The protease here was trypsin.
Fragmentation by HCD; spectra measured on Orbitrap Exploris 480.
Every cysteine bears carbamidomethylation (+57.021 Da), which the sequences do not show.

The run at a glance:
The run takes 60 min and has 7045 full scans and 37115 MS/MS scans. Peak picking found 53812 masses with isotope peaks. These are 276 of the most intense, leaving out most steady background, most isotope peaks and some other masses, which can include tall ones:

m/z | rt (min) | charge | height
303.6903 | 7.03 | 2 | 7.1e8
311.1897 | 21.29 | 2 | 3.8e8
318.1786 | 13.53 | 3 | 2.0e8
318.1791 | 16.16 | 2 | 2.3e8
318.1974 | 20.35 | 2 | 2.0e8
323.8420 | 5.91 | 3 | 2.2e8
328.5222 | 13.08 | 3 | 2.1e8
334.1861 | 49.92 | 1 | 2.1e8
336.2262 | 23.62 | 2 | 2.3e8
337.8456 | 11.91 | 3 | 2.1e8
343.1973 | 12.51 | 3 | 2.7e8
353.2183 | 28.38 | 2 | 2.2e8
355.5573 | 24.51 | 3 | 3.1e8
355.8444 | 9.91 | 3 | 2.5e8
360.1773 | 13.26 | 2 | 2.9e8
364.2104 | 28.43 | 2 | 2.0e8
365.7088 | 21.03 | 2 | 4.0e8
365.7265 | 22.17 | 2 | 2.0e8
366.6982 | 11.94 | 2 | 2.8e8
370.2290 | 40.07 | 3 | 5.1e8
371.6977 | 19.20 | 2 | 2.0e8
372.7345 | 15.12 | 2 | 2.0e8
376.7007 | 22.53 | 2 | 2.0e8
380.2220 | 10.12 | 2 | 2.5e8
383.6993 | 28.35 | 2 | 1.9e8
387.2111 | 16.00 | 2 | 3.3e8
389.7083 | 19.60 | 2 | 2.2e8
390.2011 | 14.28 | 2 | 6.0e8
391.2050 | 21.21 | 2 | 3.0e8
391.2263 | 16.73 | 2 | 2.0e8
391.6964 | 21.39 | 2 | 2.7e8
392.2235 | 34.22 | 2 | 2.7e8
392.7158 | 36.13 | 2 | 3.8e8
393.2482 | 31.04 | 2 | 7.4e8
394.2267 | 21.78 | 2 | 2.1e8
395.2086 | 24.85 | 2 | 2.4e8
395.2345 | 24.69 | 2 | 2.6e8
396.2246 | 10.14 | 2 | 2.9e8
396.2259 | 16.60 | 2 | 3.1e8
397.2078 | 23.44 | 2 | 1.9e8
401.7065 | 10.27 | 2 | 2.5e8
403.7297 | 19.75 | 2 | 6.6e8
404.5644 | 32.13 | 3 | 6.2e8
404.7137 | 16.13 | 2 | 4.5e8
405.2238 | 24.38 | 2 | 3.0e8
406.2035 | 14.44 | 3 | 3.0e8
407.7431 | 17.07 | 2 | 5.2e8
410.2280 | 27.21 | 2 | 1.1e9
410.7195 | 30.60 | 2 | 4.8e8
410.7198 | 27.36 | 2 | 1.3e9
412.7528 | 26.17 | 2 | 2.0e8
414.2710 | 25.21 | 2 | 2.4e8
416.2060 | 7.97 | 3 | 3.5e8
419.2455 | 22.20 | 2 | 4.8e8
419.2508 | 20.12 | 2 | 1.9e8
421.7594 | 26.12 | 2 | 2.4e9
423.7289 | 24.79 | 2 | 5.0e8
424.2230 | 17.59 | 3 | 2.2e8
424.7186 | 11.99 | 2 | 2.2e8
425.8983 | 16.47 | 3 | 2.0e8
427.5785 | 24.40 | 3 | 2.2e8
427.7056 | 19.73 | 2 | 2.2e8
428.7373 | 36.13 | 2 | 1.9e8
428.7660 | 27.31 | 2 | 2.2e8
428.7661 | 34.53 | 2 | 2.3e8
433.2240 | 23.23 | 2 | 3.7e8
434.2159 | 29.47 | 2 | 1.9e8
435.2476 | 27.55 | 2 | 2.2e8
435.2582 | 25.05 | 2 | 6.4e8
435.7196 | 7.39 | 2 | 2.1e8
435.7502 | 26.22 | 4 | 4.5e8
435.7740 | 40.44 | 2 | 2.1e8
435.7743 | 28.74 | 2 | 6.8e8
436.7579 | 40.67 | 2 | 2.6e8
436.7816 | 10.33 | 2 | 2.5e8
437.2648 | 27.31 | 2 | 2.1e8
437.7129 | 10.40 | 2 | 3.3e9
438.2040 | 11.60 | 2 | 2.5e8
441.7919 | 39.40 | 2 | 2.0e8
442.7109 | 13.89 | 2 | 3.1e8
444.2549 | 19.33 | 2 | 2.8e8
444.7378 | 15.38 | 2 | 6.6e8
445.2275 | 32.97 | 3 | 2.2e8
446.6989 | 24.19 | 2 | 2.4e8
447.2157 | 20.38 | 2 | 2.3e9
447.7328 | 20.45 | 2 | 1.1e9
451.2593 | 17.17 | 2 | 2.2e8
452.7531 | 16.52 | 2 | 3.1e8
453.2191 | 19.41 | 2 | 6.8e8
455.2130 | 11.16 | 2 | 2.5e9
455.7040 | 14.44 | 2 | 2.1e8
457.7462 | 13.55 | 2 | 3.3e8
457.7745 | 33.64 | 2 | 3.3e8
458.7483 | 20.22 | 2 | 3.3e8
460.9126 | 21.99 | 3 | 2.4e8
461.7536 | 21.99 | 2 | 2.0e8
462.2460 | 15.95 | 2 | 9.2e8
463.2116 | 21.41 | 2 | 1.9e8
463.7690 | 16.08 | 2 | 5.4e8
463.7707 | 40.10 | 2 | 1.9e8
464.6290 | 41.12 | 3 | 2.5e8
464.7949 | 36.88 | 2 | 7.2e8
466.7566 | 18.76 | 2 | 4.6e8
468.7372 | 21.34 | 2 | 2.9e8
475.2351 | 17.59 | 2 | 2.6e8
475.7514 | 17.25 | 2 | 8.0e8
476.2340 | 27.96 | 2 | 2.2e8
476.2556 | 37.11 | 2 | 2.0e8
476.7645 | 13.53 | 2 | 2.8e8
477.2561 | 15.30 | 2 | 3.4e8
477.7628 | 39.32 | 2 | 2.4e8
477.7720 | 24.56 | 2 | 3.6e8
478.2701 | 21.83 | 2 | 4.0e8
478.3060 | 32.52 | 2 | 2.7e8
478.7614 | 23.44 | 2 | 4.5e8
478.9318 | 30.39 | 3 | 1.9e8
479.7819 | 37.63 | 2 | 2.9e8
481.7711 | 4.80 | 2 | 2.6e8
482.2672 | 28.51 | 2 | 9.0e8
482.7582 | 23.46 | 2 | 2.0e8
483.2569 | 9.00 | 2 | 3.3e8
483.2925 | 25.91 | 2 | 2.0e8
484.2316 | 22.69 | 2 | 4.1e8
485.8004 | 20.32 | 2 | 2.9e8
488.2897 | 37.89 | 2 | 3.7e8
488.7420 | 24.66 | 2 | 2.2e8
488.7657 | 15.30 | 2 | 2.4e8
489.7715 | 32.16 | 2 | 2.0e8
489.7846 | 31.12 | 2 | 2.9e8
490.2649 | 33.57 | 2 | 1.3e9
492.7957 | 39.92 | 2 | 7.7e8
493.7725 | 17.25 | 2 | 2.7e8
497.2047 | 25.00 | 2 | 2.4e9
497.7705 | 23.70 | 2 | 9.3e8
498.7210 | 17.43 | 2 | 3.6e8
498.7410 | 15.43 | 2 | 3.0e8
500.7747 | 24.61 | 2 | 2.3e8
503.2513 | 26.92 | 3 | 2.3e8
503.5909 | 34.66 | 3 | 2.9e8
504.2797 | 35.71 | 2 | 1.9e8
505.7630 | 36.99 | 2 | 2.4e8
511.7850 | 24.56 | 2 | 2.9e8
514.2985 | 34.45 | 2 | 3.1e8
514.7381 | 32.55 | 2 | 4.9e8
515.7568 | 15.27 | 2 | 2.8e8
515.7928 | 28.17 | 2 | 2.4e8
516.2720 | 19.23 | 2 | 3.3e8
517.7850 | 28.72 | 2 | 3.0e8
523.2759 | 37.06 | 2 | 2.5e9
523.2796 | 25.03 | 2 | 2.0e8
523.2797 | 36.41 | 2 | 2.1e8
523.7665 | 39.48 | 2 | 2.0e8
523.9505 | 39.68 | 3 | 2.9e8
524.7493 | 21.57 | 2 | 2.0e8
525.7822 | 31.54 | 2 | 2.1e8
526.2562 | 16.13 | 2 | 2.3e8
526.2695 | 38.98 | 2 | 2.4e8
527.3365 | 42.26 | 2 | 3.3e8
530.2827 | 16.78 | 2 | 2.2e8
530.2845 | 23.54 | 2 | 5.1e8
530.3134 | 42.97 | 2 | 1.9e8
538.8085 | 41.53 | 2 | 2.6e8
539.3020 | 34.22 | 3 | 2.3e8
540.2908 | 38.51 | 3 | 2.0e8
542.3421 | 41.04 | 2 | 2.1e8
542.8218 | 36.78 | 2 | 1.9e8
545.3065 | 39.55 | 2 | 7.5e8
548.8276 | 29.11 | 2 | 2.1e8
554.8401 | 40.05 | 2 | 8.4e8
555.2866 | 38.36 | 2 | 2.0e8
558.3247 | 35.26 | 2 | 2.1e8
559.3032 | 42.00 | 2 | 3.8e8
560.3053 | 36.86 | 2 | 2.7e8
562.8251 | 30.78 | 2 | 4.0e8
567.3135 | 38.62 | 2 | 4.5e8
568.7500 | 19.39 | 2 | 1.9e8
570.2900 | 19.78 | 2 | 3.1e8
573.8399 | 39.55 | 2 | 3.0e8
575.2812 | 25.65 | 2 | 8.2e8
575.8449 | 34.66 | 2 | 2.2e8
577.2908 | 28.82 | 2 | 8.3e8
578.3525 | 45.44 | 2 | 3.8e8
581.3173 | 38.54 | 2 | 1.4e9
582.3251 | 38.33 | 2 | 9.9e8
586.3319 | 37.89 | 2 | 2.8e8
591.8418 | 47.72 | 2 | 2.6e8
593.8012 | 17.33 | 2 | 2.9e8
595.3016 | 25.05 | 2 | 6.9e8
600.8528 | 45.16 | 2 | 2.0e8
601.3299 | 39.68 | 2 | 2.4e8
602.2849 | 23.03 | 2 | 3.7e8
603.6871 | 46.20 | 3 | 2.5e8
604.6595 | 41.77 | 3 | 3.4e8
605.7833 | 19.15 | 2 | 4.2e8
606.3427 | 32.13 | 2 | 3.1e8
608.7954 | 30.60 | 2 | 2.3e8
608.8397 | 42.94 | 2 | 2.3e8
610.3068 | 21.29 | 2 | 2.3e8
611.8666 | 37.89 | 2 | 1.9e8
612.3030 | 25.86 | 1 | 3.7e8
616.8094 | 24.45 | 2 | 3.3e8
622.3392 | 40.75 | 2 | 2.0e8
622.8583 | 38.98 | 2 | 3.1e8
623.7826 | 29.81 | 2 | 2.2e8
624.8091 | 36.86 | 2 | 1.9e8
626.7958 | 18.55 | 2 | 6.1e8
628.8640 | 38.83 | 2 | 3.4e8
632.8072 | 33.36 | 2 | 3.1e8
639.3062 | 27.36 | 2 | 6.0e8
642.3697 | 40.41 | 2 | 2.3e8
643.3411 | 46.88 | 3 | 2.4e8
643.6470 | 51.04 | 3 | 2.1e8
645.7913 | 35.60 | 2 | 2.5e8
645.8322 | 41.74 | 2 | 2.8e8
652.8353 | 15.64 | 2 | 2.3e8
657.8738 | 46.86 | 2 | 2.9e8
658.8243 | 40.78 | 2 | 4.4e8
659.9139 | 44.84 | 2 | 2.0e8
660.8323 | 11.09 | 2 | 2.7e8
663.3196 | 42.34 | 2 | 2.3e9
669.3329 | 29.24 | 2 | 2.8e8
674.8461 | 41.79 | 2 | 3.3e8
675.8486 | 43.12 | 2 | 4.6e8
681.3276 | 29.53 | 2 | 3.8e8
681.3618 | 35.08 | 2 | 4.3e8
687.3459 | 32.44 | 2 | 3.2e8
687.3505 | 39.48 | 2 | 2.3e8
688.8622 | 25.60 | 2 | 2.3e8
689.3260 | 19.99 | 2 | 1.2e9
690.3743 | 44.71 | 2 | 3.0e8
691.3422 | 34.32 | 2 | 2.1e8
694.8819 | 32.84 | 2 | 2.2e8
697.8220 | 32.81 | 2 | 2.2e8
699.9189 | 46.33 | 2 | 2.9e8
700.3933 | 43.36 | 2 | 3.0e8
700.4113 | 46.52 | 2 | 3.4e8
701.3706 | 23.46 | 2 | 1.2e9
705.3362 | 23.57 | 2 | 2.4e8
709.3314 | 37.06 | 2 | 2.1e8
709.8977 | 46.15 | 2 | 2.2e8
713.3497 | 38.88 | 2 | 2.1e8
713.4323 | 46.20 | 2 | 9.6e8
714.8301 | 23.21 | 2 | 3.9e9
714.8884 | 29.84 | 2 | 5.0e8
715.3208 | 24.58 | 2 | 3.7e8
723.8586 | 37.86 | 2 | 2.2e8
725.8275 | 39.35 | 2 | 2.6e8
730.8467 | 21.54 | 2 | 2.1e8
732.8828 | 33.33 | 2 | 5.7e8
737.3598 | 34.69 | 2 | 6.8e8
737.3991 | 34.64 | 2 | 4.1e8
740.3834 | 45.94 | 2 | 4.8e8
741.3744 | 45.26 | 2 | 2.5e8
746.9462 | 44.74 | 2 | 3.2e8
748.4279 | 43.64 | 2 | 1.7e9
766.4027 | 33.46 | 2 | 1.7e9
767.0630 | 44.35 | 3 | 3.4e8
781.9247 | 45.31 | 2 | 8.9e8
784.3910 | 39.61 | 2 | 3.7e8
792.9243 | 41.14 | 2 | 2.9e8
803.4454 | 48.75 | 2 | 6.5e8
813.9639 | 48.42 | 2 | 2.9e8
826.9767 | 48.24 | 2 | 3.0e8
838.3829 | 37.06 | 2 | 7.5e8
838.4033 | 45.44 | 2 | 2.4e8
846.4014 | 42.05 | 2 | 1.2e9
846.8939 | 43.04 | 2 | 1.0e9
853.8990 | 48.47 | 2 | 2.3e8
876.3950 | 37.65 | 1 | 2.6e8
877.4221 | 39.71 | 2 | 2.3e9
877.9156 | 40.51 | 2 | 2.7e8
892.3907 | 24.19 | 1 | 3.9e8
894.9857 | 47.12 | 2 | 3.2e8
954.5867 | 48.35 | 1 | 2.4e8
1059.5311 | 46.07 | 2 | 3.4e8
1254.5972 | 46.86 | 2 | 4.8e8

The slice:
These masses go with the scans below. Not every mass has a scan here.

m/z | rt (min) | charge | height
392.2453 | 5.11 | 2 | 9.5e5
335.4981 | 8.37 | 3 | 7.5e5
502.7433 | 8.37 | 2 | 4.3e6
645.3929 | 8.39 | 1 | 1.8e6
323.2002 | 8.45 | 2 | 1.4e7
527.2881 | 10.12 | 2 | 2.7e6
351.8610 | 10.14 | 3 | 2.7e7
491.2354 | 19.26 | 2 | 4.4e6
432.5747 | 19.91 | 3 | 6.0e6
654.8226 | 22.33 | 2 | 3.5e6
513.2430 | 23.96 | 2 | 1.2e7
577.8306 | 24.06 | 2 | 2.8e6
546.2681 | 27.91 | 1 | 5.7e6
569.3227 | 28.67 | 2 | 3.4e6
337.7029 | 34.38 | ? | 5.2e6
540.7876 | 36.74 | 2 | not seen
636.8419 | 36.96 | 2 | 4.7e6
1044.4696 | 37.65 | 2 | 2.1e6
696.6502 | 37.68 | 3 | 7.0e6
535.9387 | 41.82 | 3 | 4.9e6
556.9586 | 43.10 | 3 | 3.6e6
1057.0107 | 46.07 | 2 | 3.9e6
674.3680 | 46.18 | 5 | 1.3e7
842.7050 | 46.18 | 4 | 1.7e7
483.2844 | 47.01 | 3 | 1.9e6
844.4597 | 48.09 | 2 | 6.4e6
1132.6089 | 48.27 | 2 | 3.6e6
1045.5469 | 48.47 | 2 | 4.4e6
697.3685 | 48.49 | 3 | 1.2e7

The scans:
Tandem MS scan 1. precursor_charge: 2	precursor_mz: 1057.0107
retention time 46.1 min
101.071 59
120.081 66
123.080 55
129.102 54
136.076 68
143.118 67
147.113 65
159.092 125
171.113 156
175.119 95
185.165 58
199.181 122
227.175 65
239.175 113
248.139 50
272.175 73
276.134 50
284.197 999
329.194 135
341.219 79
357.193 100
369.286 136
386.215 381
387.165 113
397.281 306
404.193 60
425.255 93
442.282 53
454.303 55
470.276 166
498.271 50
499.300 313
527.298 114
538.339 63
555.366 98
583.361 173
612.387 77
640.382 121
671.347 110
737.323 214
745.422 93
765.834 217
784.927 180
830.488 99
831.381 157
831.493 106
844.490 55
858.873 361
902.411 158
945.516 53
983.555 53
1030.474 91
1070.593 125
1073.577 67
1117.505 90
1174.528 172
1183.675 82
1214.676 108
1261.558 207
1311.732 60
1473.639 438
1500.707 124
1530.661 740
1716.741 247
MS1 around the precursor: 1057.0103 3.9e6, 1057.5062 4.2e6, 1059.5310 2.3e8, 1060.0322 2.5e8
Top candidate: GLLIWGPDSGSQACGDIGPGR
ID confidence: 0.99
Lower-ranked matches: none close
What each peak is: Q immonium 101.071, a_2 143.118, W immonium 159.092, b_2 171.113, y_1 175.119, internal-LL-CO 199.181, internal-LL 227.175, b_3 284.197, y_3 329.194, internal-IWG 357.193, a_4 369.286, y_4 386.215, b_4 397.281, internal-LIWG 470.276, y_5 499.300, a_5 555.366, b_5 583.361, a_6 612.387, b_6 640.382, y_7 671.347, y_15 2+ 737.323, y_16 2+ 765.834, y_8 831.381, y_17 2+ 858.873, y_9 902.411, y_10 1030.474, y_11 1117.505, y_12 1174.528, y_13 1261.558, y_15 1473.639, y_16 1530.661, y_17 1716.741

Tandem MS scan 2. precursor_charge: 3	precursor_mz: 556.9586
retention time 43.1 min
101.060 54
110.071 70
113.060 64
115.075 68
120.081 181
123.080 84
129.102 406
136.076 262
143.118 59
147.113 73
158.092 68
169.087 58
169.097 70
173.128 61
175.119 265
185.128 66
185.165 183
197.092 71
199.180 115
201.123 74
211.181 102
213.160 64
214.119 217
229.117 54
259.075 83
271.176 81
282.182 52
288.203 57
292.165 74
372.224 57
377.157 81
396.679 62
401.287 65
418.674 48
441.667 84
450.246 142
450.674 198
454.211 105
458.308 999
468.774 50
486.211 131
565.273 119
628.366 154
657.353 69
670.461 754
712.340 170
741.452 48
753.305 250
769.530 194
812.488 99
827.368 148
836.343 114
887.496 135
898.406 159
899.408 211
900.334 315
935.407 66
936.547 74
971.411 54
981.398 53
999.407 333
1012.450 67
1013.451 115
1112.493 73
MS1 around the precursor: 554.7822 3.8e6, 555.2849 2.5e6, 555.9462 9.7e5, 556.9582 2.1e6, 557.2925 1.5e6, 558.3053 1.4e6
Top candidate: YKDSGSDM[Oxidation]VLVGLLR
ID confidence: 0.98
Lower-ranked matches: none close
What each peak is: Y immonium 136.076, y_1-NH3 158.092, y_1 175.119, internal-VL-CO 185.165, internal-VL 213.160, y_2-NH3 271.176, y_2 288.203, b_2 292.165, b_7 2+ 377.157, y_3 401.287, b_8-H2O 2+ 441.667, b_8 2+ 450.674, y_4 458.308, y_6 670.461, b_7 753.305, y_7 769.530, b_8-CH4SO 836.343, b_8 900.334, b_9-CH4SO 935.407, a_9 971.411, b_9-H2O 981.398, b_9 999.407, b_10 1112.493

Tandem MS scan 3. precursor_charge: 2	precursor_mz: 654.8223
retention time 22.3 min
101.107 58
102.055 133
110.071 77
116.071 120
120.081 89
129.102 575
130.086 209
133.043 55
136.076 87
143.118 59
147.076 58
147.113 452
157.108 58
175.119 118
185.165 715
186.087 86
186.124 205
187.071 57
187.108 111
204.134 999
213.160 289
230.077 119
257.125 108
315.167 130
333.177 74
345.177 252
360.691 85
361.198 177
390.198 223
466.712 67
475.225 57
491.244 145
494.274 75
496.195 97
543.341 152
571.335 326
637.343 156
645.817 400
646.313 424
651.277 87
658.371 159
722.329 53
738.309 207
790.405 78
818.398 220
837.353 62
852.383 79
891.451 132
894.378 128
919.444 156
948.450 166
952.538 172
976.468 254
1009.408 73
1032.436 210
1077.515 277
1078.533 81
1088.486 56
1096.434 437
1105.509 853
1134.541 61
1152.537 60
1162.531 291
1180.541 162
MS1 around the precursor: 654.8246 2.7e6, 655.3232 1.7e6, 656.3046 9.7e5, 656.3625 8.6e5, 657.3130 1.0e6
Top candidate: RGFPISCTGEGK
ID confidence: 0.99
Lower-ranked matches: none close
What each peak is: K immonium 101.107, E immonium 102.055, F immonium 120.081, y_1-H2O 129.102, y_1-NH3 130.086, C(cam) immonium 133.043, y_1 147.113, y_2-H2O 186.124, internal-GE 187.071, y_2-NH3 187.108, y_2 204.134, y_3-H2O 315.167, y_3 333.177, b_3 361.198, y_4 390.198, y_5 491.244, a_5 543.341, b_5 571.335, precursor-H2O 2+ 645.817, precursor-NH3 2+ 646.313, y_6 651.277, b_6 658.371, y_7 738.309, a_7 790.405, b_7 818.398, a_8 891.451, b_8 919.444, y_9 948.450, b_9 976.468, a_10 1077.515, b_10-NH3 1088.486, b_10 1105.509, a_11 1134.541, y_11 1152.537, b_11 1162.531

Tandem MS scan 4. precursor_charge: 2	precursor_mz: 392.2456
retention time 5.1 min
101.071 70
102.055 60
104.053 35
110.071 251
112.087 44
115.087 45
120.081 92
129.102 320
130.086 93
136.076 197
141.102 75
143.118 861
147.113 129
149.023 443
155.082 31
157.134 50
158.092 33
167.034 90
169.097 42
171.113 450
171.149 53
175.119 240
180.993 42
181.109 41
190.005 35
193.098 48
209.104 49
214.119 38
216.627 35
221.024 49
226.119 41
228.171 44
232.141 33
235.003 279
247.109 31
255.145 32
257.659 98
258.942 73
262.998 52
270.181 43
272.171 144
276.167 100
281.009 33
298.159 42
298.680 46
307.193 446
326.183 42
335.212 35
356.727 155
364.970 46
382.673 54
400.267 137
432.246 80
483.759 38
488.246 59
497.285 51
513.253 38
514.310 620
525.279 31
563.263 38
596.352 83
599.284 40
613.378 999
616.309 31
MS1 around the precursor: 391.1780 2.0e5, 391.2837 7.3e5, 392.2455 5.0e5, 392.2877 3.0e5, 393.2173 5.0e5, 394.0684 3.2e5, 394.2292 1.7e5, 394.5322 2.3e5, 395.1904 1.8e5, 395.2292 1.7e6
Top candidate: AVVNKPR
ID confidence: 0.99
Lower-ranked matches: none close
What each peak is: R-NH3 immonium 112.087, a_2 143.118, y_1-NH3 158.092, b_2 171.113, y_1 175.119, internal-VN 214.119, y_2-NH3 255.145, y_4 2+ 257.659, b_3 270.181, y_2 272.171, y_5-NH3 2+ 298.680, y_5 2+ 307.193, y_6 2+ 356.727, y_3 400.267, y_4-NH3 497.285, y_4 514.310, y_5-NH3 596.352, y_5 613.378

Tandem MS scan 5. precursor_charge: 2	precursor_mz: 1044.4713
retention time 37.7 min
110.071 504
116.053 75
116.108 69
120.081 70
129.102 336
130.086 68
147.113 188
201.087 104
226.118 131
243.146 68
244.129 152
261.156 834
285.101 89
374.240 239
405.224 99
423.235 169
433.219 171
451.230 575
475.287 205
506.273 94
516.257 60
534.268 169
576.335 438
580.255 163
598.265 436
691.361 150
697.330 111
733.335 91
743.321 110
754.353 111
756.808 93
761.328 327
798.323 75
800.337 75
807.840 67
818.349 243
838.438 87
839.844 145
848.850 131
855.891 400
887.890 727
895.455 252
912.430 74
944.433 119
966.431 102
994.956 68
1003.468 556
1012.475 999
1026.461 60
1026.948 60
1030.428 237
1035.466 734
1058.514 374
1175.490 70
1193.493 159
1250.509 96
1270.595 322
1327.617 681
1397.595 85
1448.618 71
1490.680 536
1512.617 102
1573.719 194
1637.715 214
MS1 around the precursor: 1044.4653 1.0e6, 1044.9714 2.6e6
Top candidate: EAIHM[Oxidation]YGPDYGFDTTINK
ID confidence: 0.99
Lower-ranked matches: none close
What each peak is: H immonium 110.071, F immonium 120.081, y_1-H2O 129.102, y_1-NH3 130.086, y_1 147.113, b_2 201.087, y_2-H2O 243.146, y_2-NH3 244.129, y_2 261.156, internal-HM[Oxidation] 285.101, y_3 374.240, a_4 423.235, b_4-H2O 433.219, b_4 451.230, y_4 475.287, b_5-CH4SO 534.268, y_5 576.335, b_5-H2O 580.255, b_5 598.265, y_6 691.361, b_6-CH4SO 697.330, a_6 733.335, b_6-H2O 743.321, b_7-CH4SO 754.353, b_13 2+ 756.808, b_6 761.328, b_14-H2O 2+ 798.323, b_7-H2O 800.337, b_7 818.349, y_7 838.438, b_15-H2O 2+ 848.850, y_15-CH4SO 2+ 855.891, y_15 2+ 887.890, y_8 895.455, y_16-CH4SO 2+ 912.430, y_16 2+ 944.433, b_9-CH4SO 966.431, precursor-CH4SO 2+ 1012.475, b_9 1030.428, precursor-H2O 2+ 1035.466, y_9 1058.514, b_10-H2O 1175.490, b_10 1193.493, b_11 1250.509, y_11 1270.595, y_12 1327.617, b_12 1397.595, b_13-CH4SO 1448.618, y_13 1490.680, b_13 1512.617, y_14-CH4SO 1573.719, y_14 1637.715

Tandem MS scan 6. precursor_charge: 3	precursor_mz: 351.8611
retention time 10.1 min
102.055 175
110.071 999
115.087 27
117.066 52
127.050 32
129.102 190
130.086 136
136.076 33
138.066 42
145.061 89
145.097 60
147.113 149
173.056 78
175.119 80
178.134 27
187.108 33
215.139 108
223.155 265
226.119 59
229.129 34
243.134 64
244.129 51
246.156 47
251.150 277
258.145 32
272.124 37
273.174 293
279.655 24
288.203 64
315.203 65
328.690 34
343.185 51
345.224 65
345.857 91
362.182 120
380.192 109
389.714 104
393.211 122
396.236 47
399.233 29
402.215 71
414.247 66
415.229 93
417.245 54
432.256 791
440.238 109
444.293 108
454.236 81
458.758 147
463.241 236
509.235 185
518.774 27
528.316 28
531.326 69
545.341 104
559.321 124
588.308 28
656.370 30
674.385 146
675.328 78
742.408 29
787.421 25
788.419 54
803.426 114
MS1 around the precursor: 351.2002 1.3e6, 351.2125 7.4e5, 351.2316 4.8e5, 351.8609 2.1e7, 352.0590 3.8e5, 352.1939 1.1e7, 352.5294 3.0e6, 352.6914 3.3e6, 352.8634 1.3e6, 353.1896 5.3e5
Top candidate: HLEELREK
ID confidence: 0.99
Lower-ranked matches: none close
What each peak is: E immonium 102.055, H immonium 110.071, y_1-H2O 129.102, y_1-NH3 130.086, y_1 147.113, internal-LE-CO 215.139, a_2 223.155, internal-LE 243.134, b_2 251.150, y_2-H2O 258.145, y_4 2+ 273.174, y_5-H2O 2+ 328.690, precursor-H2O 3+ 345.857, b_3-H2O 362.182, b_3 380.192, b_6 2+ 389.714, y_6-H2O 2+ 393.211, internal-ELR 399.233, y_6 2+ 402.215, y_3-H2O 414.247, y_3-NH3 415.229, y_3 432.256, b_7 2+ 454.236, y_7 2+ 458.758, b_4 509.235, y_4-NH3 528.316, y_4 545.341, y_5-H2O 656.370, y_5 674.385, y_6 803.426

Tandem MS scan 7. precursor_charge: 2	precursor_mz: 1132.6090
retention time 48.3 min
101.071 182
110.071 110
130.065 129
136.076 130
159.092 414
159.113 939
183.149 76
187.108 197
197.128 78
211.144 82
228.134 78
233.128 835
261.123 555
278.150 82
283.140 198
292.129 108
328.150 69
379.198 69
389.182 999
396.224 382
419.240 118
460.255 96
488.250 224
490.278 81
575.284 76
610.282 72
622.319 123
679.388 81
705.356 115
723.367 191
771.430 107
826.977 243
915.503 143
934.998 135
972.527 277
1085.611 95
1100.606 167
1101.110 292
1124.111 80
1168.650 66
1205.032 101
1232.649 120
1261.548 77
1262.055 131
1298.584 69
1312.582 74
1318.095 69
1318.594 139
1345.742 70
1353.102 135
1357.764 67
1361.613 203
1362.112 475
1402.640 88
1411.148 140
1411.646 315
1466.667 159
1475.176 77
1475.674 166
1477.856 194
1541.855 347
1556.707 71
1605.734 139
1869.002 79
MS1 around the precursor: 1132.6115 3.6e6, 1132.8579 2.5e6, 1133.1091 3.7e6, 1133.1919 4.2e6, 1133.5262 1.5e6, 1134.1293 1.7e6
Top candidate: LPANPETPVIM[Oxidation]IGPGTGIAPFR
ID confidence: 0.99
Lower-ranked matches: none close
What each peak is: a_2 183.149, b_2 211.144, internal-PAN 283.140, internal-PET 328.150, b_4-NH3 379.198, b_4 396.224, y_3 419.240, y_4 490.278, internal-PANPET 610.282, b_6 622.319, b_7-H2O 705.356, b_7 723.367, y_15 2+ 771.430, y_9 915.503, y_18 2+ 934.998, y_10 972.527, y_11 1085.611, precursor-CH4SO 2+ 1100.606, precursor-CH4SO 2+ M+1 1101.110, y_12-CH4SO 1168.650, y_12 1232.649, y_13 1345.742, y_15-CH4SO 1477.856, y_15 1541.855, y_18 1869.002

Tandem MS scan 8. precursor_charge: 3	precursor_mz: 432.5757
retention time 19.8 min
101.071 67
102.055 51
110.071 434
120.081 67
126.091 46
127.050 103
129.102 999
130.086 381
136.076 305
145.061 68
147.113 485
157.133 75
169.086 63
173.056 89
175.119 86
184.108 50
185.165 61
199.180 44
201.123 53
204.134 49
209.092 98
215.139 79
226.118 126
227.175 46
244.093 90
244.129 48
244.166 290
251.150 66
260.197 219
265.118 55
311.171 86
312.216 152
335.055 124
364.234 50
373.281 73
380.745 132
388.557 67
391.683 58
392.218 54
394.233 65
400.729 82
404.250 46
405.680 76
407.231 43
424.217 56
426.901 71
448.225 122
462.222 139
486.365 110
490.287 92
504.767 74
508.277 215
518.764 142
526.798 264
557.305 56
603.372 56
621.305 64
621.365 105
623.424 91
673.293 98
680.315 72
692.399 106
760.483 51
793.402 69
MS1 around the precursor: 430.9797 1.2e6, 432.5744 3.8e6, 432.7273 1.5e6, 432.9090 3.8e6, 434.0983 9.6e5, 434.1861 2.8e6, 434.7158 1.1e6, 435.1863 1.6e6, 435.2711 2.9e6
Top candidate: DKYEHHLLLK
ID confidence: 0.99
Lower-ranked matches: none close
What each peak is: E immonium 102.055, H immonium 110.071, y_1-H2O 129.102, y_1-NH3 130.086, Y immonium 136.076, y_1 147.113, internal-LL-CO 199.180, b_2-H2O 226.118, internal-LL 227.175, b_2 244.129, internal-HL 251.150, y_2 260.197, y_5 2+ 312.216, internal-HLL 364.234, y_3 373.281, y_6 2+ 380.745, y_9 3+ 394.233, b_6 2+ 405.680, precursor-NH3 3+ 426.901, b_7 2+ 462.222, y_4 486.365, b_8 2+ 518.764, y_8 2+ 526.798, y_5 623.424, b_5 673.293, y_6 760.483

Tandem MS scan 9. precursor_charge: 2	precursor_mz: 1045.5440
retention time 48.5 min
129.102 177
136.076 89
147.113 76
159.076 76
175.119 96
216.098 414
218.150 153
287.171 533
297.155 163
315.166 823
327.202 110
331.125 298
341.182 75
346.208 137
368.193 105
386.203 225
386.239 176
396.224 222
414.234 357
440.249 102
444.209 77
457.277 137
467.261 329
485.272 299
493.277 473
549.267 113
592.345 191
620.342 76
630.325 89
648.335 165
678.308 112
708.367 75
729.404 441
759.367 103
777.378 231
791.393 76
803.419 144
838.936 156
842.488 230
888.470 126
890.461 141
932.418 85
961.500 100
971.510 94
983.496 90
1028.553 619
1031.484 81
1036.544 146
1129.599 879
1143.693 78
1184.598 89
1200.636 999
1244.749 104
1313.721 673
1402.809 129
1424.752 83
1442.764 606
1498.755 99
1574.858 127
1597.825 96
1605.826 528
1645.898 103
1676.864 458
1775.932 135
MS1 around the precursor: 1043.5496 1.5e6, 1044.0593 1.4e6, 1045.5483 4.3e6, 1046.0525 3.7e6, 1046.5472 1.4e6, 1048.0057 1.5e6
Top candidate: SAGVVAYELATGEIHVFQAK
ID confidence: 0.99
Lower-ranked matches: none close
What each peak is: y_1-H2O 129.102, Y immonium 136.076, y_1 147.113, b_2 159.076, b_3 216.098, y_2 218.150, a_4 287.171, b_4-H2O 297.155, b_4 315.166, internal-AGVV 327.202, y_3 346.208, a_5 386.239, b_5-H2O 396.224, b_5 414.234, a_6 457.277, b_6-H2O 467.261, b_6 485.272, y_4 493.277, y_5 592.345, a_7 620.342, b_7-H2O 630.325, b_7 648.335, y_6 729.404, b_8-H2O 759.367, b_8 777.378, y_14 2+ 803.419, y_15 2+ 838.936, y_7 842.488, y_16 2+ 888.470, b_9 890.461, b_10 961.500, y_9 1028.553, precursor-H2O 2+ 1036.544, y_10 1129.599, y_11 1200.636, y_12 1313.721, y_13-H2O 1424.752, y_13 1442.764, b_15 1498.755, b_16 1597.825, y_14 1605.826, y_15 1676.864, y_16 1775.932

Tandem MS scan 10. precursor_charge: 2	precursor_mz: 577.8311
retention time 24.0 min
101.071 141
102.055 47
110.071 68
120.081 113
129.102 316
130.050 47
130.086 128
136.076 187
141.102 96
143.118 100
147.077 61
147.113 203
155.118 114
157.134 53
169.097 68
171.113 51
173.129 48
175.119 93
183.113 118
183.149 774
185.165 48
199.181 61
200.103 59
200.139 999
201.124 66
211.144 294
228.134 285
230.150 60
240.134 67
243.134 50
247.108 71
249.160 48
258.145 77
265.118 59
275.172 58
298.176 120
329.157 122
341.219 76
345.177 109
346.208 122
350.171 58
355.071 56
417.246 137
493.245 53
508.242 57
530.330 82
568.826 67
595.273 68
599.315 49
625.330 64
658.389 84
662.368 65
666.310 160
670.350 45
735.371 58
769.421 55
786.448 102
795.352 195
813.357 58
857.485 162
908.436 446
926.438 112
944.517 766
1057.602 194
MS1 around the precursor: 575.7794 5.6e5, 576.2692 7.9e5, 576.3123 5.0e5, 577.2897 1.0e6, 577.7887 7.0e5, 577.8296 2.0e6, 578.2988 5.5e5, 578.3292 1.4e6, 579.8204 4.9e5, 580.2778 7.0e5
Top candidate: PLSAQQLAAQK
ID confidence: 0.99
Lower-ranked matches: none close
What each peak is: Q immonium 101.071, y_1-H2O 129.102, y_1-NH3 130.086, y_1 147.113, a_2 183.149, b_2 211.144, y_2-NH3 258.145, y_2 275.172, b_3 298.176, y_3 346.208, y_4 417.246, y_5 530.330, precursor-H2O 2+ 568.826, b_6 625.330, y_6 658.389, y_7-NH3 769.421, y_7 786.448, y_8 857.485, y_9 944.517, y_10 1057.602

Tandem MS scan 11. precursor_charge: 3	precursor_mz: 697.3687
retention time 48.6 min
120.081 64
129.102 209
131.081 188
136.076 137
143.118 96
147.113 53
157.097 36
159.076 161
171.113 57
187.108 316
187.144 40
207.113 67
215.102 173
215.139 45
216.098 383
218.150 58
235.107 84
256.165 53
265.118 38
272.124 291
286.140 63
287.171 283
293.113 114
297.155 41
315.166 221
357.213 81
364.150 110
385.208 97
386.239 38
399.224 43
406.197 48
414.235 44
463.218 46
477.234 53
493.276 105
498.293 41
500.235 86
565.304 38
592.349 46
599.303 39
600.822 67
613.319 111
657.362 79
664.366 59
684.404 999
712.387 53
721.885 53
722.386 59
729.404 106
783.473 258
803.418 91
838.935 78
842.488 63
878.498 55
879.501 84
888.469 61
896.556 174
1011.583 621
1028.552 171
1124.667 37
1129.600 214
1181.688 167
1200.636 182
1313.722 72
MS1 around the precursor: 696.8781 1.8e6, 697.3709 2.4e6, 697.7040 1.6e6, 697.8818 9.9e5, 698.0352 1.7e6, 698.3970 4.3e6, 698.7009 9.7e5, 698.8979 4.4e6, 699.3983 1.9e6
Same neutral mass as scan 9, at another charge and at about the same time. The peaks in common include that scan's y_7, y_9, y_10, y_11, y_12, y_14 2+, y_15 2+ and y_16 2+.
Top candidate: SAGVVAYELATGEIHVFQAK
ID confidence: 0.99
Lower-ranked matches: none close
What each peak is: F immonium 120.081, y_1-H2O 129.102, a_2 131.081, Y immonium 136.076, y_1 147.113, b_2 159.076, b_3 216.098, y_2 218.150, internal-GVV 256.165, a_4 287.171, b_4-H2O 297.155, b_4 315.166, internal-AYE 364.150, a_5 386.239, internal-YEL 406.197, b_5 414.235, internal-VAYE 463.218, internal-AYEL 477.234, y_4 493.276, y_10 2+ 565.304, y_5 592.349, y_11 2+ 600.822, y_12 2+ 657.362, y_13 2+ 721.885, y_13 2+ M+1 722.386, y_6 729.404, y_14 2+ 803.418, y_15 2+ 838.935, y_7 842.488, y_16 2+ 888.469, y_9 1028.552, y_10 1129.600, y_11 1200.636, y_12 1313.722

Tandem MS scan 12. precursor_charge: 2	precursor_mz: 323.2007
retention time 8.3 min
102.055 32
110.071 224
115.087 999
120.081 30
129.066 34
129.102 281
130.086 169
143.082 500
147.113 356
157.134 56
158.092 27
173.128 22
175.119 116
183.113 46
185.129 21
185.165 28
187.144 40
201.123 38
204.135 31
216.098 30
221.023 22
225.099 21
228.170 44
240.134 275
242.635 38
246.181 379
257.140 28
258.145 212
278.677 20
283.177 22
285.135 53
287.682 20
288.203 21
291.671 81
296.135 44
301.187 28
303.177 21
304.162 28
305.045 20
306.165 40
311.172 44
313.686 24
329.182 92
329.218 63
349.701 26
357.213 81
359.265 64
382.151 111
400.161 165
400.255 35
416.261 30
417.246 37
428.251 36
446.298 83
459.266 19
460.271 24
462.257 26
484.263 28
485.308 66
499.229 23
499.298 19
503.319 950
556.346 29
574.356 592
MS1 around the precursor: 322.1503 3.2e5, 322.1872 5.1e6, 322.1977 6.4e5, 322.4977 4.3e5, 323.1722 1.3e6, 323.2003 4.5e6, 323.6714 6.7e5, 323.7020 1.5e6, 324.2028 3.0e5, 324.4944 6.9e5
Top candidate: AAGSLVK
ID confidence: 0.99
Lower-ranked matches: none close
What each peak is: a_2 115.087, internal-AG 129.066, y_1-H2O 129.102, y_1-NH3 130.086, b_2 143.082, y_1 147.113, internal-SL-CO 173.128, internal-SL-H2O 183.113, internal-SL 201.123, internal-AGS 216.098, y_2-H2O 228.170, internal-GSL-H2O 240.134, y_2 246.181, internal-GSL 258.145, y_6-H2O 2+ 278.677, y_6 2+ 287.682, internal-AGSL 329.182, internal-GSLV 357.213, y_3 359.265, y_4 446.298, y_5-H2O 485.308, y_5 503.319, y_6-H2O 556.346, y_6 574.356

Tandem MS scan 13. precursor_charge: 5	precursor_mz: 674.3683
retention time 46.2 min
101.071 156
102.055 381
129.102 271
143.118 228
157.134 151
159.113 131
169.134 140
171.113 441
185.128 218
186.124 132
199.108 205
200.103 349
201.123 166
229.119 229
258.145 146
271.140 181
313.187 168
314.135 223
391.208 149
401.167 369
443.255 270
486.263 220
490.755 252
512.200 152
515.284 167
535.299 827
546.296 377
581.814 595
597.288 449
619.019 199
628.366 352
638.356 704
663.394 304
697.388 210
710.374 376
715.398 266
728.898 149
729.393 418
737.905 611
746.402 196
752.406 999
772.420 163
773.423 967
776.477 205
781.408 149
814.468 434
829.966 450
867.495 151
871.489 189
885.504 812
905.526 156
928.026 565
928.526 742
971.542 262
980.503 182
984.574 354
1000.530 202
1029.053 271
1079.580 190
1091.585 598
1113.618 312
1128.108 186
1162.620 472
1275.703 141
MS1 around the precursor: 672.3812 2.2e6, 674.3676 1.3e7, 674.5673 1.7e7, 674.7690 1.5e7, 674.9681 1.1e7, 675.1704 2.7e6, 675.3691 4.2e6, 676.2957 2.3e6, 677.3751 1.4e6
Top candidate: GKTDLISVAVEPTDSPVIAQALAGEEIKPGPHK
ID confidence: 0.99
Lower-ranked matches: none close
What each peak is: Q immonium 101.071, E immonium 102.055, y_1-H2O 129.102, internal-VA-CO 143.118, internal-IA-CO 157.134, internal-VA 171.113, internal-IA 185.128, b_2 186.124, internal-PT 199.108, internal-AQ 200.103, internal-IS 201.123, internal-DL 229.119, b_5 2+ 258.145, internal-AQA 271.140, internal-IAQ 313.187, internal-PTD 314.135, internal-PTDS 401.167, b_9 2+ 443.255, b_5 515.284, y_5 535.299, y_10 2+ 546.296, y_11 2+ 581.814, internal-PTDSPV 597.288, y_18 3+ 619.019, b_6 628.366, y_12 2+ 638.356, y_6 663.394, b_7-H2O 697.388, b_7 715.398, y_14-H2O 2+ 728.898, y_14-NH3 2+ 729.393, y_14 2+ 737.905, y_22 3+ 752.406, y_15 2+ 773.423, y_7 776.477, b_8 814.468, y_16 2+ 829.966, b_9-H2O 867.495, b_9 885.504, y_8 905.526, y_18 2+ 928.026, y_18 2+ M+1 928.526, y_19 2+ 971.542, b_10 984.574, y_20 2+ 1029.053, y_21 2+ 1079.580, y_10 1091.585, b_11 1113.618, y_22 2+ 1128.108, y_11 1162.620, y_12 1275.703

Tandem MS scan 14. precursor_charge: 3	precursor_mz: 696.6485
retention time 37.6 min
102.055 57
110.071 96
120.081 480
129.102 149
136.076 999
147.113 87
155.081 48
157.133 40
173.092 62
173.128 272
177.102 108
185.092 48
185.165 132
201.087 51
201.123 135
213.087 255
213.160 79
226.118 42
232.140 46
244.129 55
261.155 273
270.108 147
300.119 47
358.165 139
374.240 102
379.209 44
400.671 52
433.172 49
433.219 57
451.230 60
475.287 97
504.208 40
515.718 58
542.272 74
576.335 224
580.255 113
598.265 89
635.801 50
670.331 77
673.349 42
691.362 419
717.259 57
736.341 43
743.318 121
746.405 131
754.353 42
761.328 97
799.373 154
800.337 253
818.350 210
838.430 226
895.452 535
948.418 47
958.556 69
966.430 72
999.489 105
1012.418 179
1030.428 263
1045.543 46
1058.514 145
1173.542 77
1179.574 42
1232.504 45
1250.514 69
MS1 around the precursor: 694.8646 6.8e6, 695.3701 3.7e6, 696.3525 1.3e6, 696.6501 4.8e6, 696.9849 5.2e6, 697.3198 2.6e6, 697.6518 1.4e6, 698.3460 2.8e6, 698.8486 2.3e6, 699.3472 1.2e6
Same neutral mass as scan 5, at another charge and at about the same time. Shared peaks include scan 5's y_2, y_3, y_4, y_5, y_6, y_7, y_8 and y_9.
Top candidate: EAIHM[Oxidation]YGPDYGFDTTINK
ID confidence: 0.99
Lower-ranked matches: none close
What each peak is: a_1 102.055, H immonium 110.071, F immonium 120.081, y_1-H2O 129.102, Y immonium 136.076, y_1 147.113, internal-GP 155.081, a_2 173.092, internal-PD-CO 185.092, b_2 201.087, internal-PD 213.087, b_4 2+ 226.118, y_2-NH3 244.129, y_2 261.155, internal-GPD 270.108, y_3 374.240, b_7-H2O 2+ 400.671, internal-YGPD 433.172, b_4-H2O 433.219, b_4 451.230, y_4 475.287, b_9 2+ 515.718, y_5 576.335, b_5-H2O 580.255, b_5 598.265, y_11 2+ 635.801, y_6-H2O 673.349, y_6 691.362, b_6-H2O 743.318, b_7-CH4SO 754.353, b_6 761.328, b_7-H2O 800.337, b_7 818.350, y_7 838.430, y_8 895.452, b_9-CH4SO 966.430, b_9-H2O 1012.418, b_9 1030.428, y_9 1058.514, y_10 1173.542, b_11-H2O 1232.504, b_11 1250.514

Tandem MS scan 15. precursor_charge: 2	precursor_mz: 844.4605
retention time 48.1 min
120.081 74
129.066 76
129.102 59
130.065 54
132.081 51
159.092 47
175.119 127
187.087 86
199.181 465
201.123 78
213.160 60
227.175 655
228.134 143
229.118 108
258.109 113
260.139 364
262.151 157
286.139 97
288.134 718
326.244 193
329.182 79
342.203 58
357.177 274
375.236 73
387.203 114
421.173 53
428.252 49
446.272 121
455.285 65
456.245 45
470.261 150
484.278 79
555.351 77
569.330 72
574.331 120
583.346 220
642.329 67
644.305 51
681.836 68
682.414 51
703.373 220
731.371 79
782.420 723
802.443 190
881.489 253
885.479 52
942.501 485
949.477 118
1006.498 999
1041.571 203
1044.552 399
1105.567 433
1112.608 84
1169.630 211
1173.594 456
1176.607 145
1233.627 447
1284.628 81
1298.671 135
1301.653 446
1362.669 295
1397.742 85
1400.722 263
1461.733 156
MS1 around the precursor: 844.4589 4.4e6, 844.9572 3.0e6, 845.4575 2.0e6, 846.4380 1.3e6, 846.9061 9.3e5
Top candidate: LIVEGAVGM[Oxidation]VEQALSR
ID confidence: 0.90
Lower-ranked matches: none close
What each peak is: internal-GA 129.066, y_1 175.119, a_2 199.181, internal-LS 201.123, internal-IV 213.160, b_2 227.175, internal-GAV 228.134, internal-VE 229.118, internal-EQ 258.109, y_2 262.151, internal-VEG 286.139, b_3 326.244, internal-IVE 342.203, internal-VEQ 357.177, y_3 375.236, y_4 446.272, b_4 455.285, a_6 555.351, y_5 574.331, b_6 583.346, y_13 2+ 681.836, b_7 682.414, y_6 703.373, y_14 2+ 731.371, y_7 802.443, y_8-CH4SO 885.479, y_9-CH4SO 942.501, y_8 949.477, y_9 1006.498, y_10-CH4SO 1041.571, y_10 1105.567, y_11-CH4SO 1112.608, y_12-CH4SO 1169.630, y_11 1176.607, y_12 1233.627, y_13-CH4SO 1298.671, y_13 1362.669, y_14-CH4SO 1397.742, y_14 1461.733

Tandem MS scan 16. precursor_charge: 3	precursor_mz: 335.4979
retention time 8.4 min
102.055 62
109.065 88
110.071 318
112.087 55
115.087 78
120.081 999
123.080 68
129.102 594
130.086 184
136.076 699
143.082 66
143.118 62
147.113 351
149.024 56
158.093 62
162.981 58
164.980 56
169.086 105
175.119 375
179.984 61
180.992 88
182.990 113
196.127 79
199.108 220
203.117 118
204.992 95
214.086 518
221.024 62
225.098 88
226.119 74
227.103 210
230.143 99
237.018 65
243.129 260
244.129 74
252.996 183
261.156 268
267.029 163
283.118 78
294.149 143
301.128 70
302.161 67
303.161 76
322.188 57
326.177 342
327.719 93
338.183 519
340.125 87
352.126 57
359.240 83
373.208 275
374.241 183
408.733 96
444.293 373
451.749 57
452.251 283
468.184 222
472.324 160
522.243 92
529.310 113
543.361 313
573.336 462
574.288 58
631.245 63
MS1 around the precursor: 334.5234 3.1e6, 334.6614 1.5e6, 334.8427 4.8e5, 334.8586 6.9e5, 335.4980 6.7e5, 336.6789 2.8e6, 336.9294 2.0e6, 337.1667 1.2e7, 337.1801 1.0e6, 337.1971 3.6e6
Top candidate: SHDAGYINK
ID confidence: 0.99
Lower-ranked matches: none close
What each peak is: H immonium 110.071, y_1-H2O 129.102, y_1-NH3 130.086, Y immonium 136.076, y_1 147.113, b_2 225.098, y_2-NH3 244.129, y_2 261.156, b_3 340.125, y_3 374.241, b_5 468.184, b_6 631.245

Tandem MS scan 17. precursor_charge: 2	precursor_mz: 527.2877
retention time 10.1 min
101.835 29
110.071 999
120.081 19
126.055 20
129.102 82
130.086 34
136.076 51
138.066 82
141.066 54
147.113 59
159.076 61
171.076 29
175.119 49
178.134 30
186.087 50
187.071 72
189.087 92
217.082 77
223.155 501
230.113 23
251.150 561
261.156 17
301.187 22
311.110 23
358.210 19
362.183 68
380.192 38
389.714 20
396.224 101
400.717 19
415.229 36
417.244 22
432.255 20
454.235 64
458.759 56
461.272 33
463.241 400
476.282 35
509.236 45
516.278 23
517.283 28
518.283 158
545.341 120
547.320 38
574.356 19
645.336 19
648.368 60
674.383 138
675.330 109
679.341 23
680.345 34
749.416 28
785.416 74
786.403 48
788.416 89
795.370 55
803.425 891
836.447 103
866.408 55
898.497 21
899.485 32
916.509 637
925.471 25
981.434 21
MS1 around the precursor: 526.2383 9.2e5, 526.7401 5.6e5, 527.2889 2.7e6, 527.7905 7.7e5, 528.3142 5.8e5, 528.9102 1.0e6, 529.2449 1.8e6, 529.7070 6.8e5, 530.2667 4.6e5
The same neutral mass as scan 6, in a different charge state and at about the same time. Recurring here: scan 6's b_6 2+, b_7 2+, y_1, y_3, y_4, y_5, y_6 and y_7 2+.
Top candidate: HLEELREK
ID confidence: 0.99
Lower-ranked matches: none close
What each peak is: H immonium 110.071, y_1-H2O 129.102, y_1-NH3 130.086, y_1 147.113, a_2 223.155, b_2 251.150, b_3-H2O 362.183, b_3 380.192, b_6 2+ 389.714, y_3-NH3 415.229, y_3 432.255, b_7 2+ 454.235, y_7 2+ 458.759, b_4 509.236, precursor-H2O 2+ 518.283, y_4 545.341, y_5 674.383, y_6-H2O 785.416, y_6-NH3 786.403, y_6 803.425, y_7-H2O 898.497, y_7-NH3 899.485, y_7 916.509

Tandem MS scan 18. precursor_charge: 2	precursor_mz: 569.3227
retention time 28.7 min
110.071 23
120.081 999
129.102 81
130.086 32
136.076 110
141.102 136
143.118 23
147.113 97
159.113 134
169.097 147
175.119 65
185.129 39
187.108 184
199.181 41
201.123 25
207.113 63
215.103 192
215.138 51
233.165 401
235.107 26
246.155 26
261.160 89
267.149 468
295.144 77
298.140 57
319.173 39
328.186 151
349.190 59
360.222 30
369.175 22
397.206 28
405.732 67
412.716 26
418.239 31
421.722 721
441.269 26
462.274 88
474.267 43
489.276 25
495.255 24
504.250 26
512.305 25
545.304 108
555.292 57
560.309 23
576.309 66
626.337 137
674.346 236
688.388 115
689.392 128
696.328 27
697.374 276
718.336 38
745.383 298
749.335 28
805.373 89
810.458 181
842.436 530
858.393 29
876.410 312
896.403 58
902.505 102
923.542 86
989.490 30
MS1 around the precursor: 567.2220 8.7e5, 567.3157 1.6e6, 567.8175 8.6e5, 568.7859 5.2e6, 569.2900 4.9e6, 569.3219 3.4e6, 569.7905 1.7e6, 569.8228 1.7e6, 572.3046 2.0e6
Top candidate: DVLLAAHVGSR
ID confidence: 0.99
Lower-ranked matches: none close
What each peak is: H immonium 110.071, y_1 175.119, a_2 187.108, b_2 215.103, y_3 319.173, b_3 328.186, y_7 2+ 349.190, y_8 2+ 405.732, y_4 418.239, b_4 441.269, y_9 2+ 462.274, b_5 512.305, y_6 626.337, y_7 697.374, y_8 810.458, y_9 923.542
Apparently also in the isolation window: FIASYGTSYK [z=2] - y_1 147.113, b_2 261.160, y_3 397.206, y_6 718.336, y_7 805.373, y_8 876.410, y_9 989.490

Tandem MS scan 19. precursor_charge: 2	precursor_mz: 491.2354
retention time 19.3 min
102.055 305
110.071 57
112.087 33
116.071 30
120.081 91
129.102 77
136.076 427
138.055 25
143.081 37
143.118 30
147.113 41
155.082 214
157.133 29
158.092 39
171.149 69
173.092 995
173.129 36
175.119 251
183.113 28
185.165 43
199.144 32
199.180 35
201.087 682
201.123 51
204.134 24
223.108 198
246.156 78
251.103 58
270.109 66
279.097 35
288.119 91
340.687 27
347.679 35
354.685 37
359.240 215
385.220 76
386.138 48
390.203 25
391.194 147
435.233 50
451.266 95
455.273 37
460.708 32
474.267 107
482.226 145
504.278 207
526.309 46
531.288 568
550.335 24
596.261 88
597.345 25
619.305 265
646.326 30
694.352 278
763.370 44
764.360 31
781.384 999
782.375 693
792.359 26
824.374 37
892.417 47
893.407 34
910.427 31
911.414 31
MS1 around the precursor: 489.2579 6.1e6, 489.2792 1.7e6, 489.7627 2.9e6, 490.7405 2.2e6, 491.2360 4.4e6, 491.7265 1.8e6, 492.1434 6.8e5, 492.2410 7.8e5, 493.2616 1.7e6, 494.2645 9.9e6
Top candidate: AESYGDIAR
ID confidence: 0.99
Lower-ranked matches: none close
What each peak is: E immonium 102.055, R-NH3 immonium 112.087, Y immonium 136.076, y_1-NH3 158.092, a_2 173.092, y_1 175.119, b_2 201.087, internal-SY-CO 223.108, y_2 246.156, internal-SY 251.103, b_3-H2O 270.109, b_3 288.119, y_6 2+ 347.679, y_3 359.240, y_7 2+ 391.194, y_4 474.267, precursor-H2O 2+ 482.226, y_5 531.288, y_6 694.352, y_7-H2O 763.370, y_7-NH3 764.360, y_7 781.384, y_8-H2O 892.417, y_8-NH3 893.407, y_8 910.427
Apparently also in the isolation window: RLDFGGCR [z=2] - b_3 385.220, y_5 596.261, b_6 646.326, y_7 824.374

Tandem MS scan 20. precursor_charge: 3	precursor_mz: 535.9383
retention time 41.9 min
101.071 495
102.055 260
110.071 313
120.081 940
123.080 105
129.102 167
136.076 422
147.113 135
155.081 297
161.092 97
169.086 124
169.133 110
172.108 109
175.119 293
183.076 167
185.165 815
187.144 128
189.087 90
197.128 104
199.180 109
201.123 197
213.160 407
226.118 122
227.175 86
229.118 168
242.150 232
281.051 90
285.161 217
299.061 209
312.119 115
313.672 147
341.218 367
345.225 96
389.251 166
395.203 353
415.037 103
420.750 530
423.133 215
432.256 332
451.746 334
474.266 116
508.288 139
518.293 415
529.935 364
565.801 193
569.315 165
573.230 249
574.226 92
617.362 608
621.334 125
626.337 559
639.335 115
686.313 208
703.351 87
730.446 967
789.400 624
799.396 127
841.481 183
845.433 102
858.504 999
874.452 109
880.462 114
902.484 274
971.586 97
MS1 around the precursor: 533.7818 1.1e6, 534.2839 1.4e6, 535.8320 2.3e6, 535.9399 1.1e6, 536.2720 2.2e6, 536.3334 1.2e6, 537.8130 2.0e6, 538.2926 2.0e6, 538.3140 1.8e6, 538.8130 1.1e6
Top candidate: QAEFDILYGHGISR
ID confidence: 0.99
Lower-ranked matches: none close
What each peak is: a_1 101.071, E immonium 102.055, H immonium 110.071, F immonium 120.081, Y immonium 136.076, a_2 172.108, y_1 175.119, b_2-NH3 183.076, internal-IL-CO 199.180, internal-IS 201.123, internal-IL 227.175, internal-DI 229.118, y_5 2+ 285.161, b_3-NH3 312.119, y_6 2+ 313.672, y_7 2+ 395.203, y_4 432.256, y_8 2+ 451.746, y_9 2+ 508.288, precursor-H2O 3+ 529.935, y_10 2+ 565.801, y_5 569.315, b_5-H2O 573.230, y_6 626.337, y_11 2+ 639.335, b_6-H2O 686.313, y_7 789.400, b_7-H2O 799.396, y_8 902.484

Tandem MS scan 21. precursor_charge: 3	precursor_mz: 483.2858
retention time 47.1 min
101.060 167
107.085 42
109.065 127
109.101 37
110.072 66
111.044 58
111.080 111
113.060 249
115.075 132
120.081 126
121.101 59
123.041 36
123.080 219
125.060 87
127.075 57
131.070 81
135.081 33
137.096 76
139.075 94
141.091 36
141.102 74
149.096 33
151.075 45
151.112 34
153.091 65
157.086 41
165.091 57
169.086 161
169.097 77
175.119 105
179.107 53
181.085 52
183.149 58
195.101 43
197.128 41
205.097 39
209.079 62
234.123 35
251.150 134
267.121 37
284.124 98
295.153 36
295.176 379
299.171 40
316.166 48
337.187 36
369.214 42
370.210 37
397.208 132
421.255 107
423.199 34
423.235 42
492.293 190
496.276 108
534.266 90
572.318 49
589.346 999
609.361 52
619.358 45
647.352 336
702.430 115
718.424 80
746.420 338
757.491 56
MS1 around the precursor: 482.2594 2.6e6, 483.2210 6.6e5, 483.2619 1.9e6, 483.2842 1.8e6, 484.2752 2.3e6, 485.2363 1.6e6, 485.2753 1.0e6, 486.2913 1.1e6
Top candidate: LHPADLVLPAFVR
ID confidence: 0.99
Lower-ranked matches: none close
What each peak is: H immonium 110.072, F immonium 120.081, internal-PA-CO 141.102, internal-PA 169.097, y_1 175.119, b_2 251.150, internal-PAD 284.124, y_5 2+ 295.176, internal-PAF 316.166, internal-PADL 397.208, y_3 421.255, y_4 492.293, internal-PADLV 496.276, b_5 534.266, y_5-NH3 572.318, y_5 589.346, internal-PADLVL 609.361, a_6 619.358, b_6 647.352, y_6 702.430, a_7 718.424, b_7 746.420

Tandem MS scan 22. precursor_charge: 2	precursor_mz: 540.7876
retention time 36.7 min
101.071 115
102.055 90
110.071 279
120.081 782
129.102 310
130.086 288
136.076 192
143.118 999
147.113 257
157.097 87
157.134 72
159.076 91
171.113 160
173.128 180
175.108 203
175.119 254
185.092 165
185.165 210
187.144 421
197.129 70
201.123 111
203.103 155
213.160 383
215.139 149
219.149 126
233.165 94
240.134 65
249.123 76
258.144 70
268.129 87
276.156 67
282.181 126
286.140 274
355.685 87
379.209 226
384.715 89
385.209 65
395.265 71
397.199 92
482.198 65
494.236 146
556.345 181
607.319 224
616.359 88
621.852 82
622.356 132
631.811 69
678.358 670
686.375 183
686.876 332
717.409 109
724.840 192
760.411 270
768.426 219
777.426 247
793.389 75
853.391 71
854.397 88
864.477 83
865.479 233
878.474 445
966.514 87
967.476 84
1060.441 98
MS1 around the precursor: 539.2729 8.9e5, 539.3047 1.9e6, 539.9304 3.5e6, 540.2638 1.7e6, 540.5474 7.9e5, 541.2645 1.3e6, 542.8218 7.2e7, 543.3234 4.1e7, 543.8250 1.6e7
Top candidate: TTTVALDFGR
ID confidence: 0.99
Lower-ranked matches: none close
What each peak is: F immonium 120.081, a_2 175.108, y_1 175.119, b_2-H2O 185.092, b_2 203.103, a_3 276.156, b_3-H2O 286.140, y_3 379.209, b_4-H2O 385.209, y_4 494.236, y_5 607.319, y_6 678.358, y_7 777.426, y_8 878.474

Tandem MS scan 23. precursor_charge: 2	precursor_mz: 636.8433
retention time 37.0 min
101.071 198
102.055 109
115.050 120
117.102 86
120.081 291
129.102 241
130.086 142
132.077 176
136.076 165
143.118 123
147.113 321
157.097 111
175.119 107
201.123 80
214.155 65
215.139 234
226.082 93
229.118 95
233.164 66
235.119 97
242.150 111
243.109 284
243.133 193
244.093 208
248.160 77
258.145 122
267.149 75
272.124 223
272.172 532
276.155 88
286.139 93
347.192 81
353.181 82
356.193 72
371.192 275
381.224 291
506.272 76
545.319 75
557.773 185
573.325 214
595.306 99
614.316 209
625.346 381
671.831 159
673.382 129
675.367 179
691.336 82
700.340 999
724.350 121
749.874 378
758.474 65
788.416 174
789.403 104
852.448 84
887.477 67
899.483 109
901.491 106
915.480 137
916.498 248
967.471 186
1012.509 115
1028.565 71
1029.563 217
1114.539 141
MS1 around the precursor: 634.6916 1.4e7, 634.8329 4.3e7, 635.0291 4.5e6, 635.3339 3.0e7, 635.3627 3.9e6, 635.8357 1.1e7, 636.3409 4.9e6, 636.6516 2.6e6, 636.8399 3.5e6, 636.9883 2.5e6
Top candidate: GGEIQLTDALQK
ID confidence: 0.90
Lower-ranked matches: none close
What each peak is: Q immonium 101.071, E immonium 102.055, b_2 115.050, y_1-H2O 129.102, y_1-NH3 130.086, y_1 147.113, b_3-H2O 226.082, b_3 244.093, y_2-NH3 258.145, y_6 675.367, y_8-NH3 899.483
Apparently also in the isolation window: IEQLYPFPHK [z=2] - b_2 243.133, b_3 371.192, y_3 381.224, y_5 625.346, y_7 901.491

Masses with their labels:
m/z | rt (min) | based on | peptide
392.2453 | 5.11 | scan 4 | AVVNKPR
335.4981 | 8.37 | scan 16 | SHDAGYINK
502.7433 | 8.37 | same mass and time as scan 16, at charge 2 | SHDAGYINK
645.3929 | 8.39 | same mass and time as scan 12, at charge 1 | AAGSLVK
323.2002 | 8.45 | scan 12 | AAGSLVK
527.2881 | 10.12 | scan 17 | HLEELREK
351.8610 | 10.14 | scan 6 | HLEELREK
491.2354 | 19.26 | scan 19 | AESYGDIAR
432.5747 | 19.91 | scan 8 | DKYEHHLLLK
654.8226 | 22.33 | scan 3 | RGFPISCTGEGK
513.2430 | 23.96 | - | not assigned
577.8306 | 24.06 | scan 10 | PLSAQQLAAQK
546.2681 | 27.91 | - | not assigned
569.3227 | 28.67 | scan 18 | DVLLAAHVGSR
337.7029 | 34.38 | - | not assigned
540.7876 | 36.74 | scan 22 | TTTVALDFGR
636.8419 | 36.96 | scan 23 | GGEIQLTDALQK
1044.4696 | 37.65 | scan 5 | EAIHM[Oxidation]YGPDYGFDTTINK
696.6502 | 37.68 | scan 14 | EAIHM[Oxidation]YGPDYGFDTTINK
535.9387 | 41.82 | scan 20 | QAEFDILYGHGISR
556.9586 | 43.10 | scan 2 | YKDSGSDM[Oxidation]VLVGLLR
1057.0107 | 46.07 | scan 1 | GLLIWGPDSGSQACGDIGPGR
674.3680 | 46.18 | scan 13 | GKTDLISVAVEPTDSPVIAQALAGEEIKPGPHK
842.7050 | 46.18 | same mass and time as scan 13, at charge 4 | GKTDLISVAVEPTDSPVIAQALAGEEIKPGPHK
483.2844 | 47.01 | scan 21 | LHPADLVLPAFVR
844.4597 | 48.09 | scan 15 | LIVEGAVGM[Oxidation]VEQALSR
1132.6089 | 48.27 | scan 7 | LPANPETPVIM[Oxidation]IGPGTGIAPFR
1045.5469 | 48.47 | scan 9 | SAGVVAYELATGEIHVFQAK
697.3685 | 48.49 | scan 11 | SAGVVAYELATGEIHVFQAK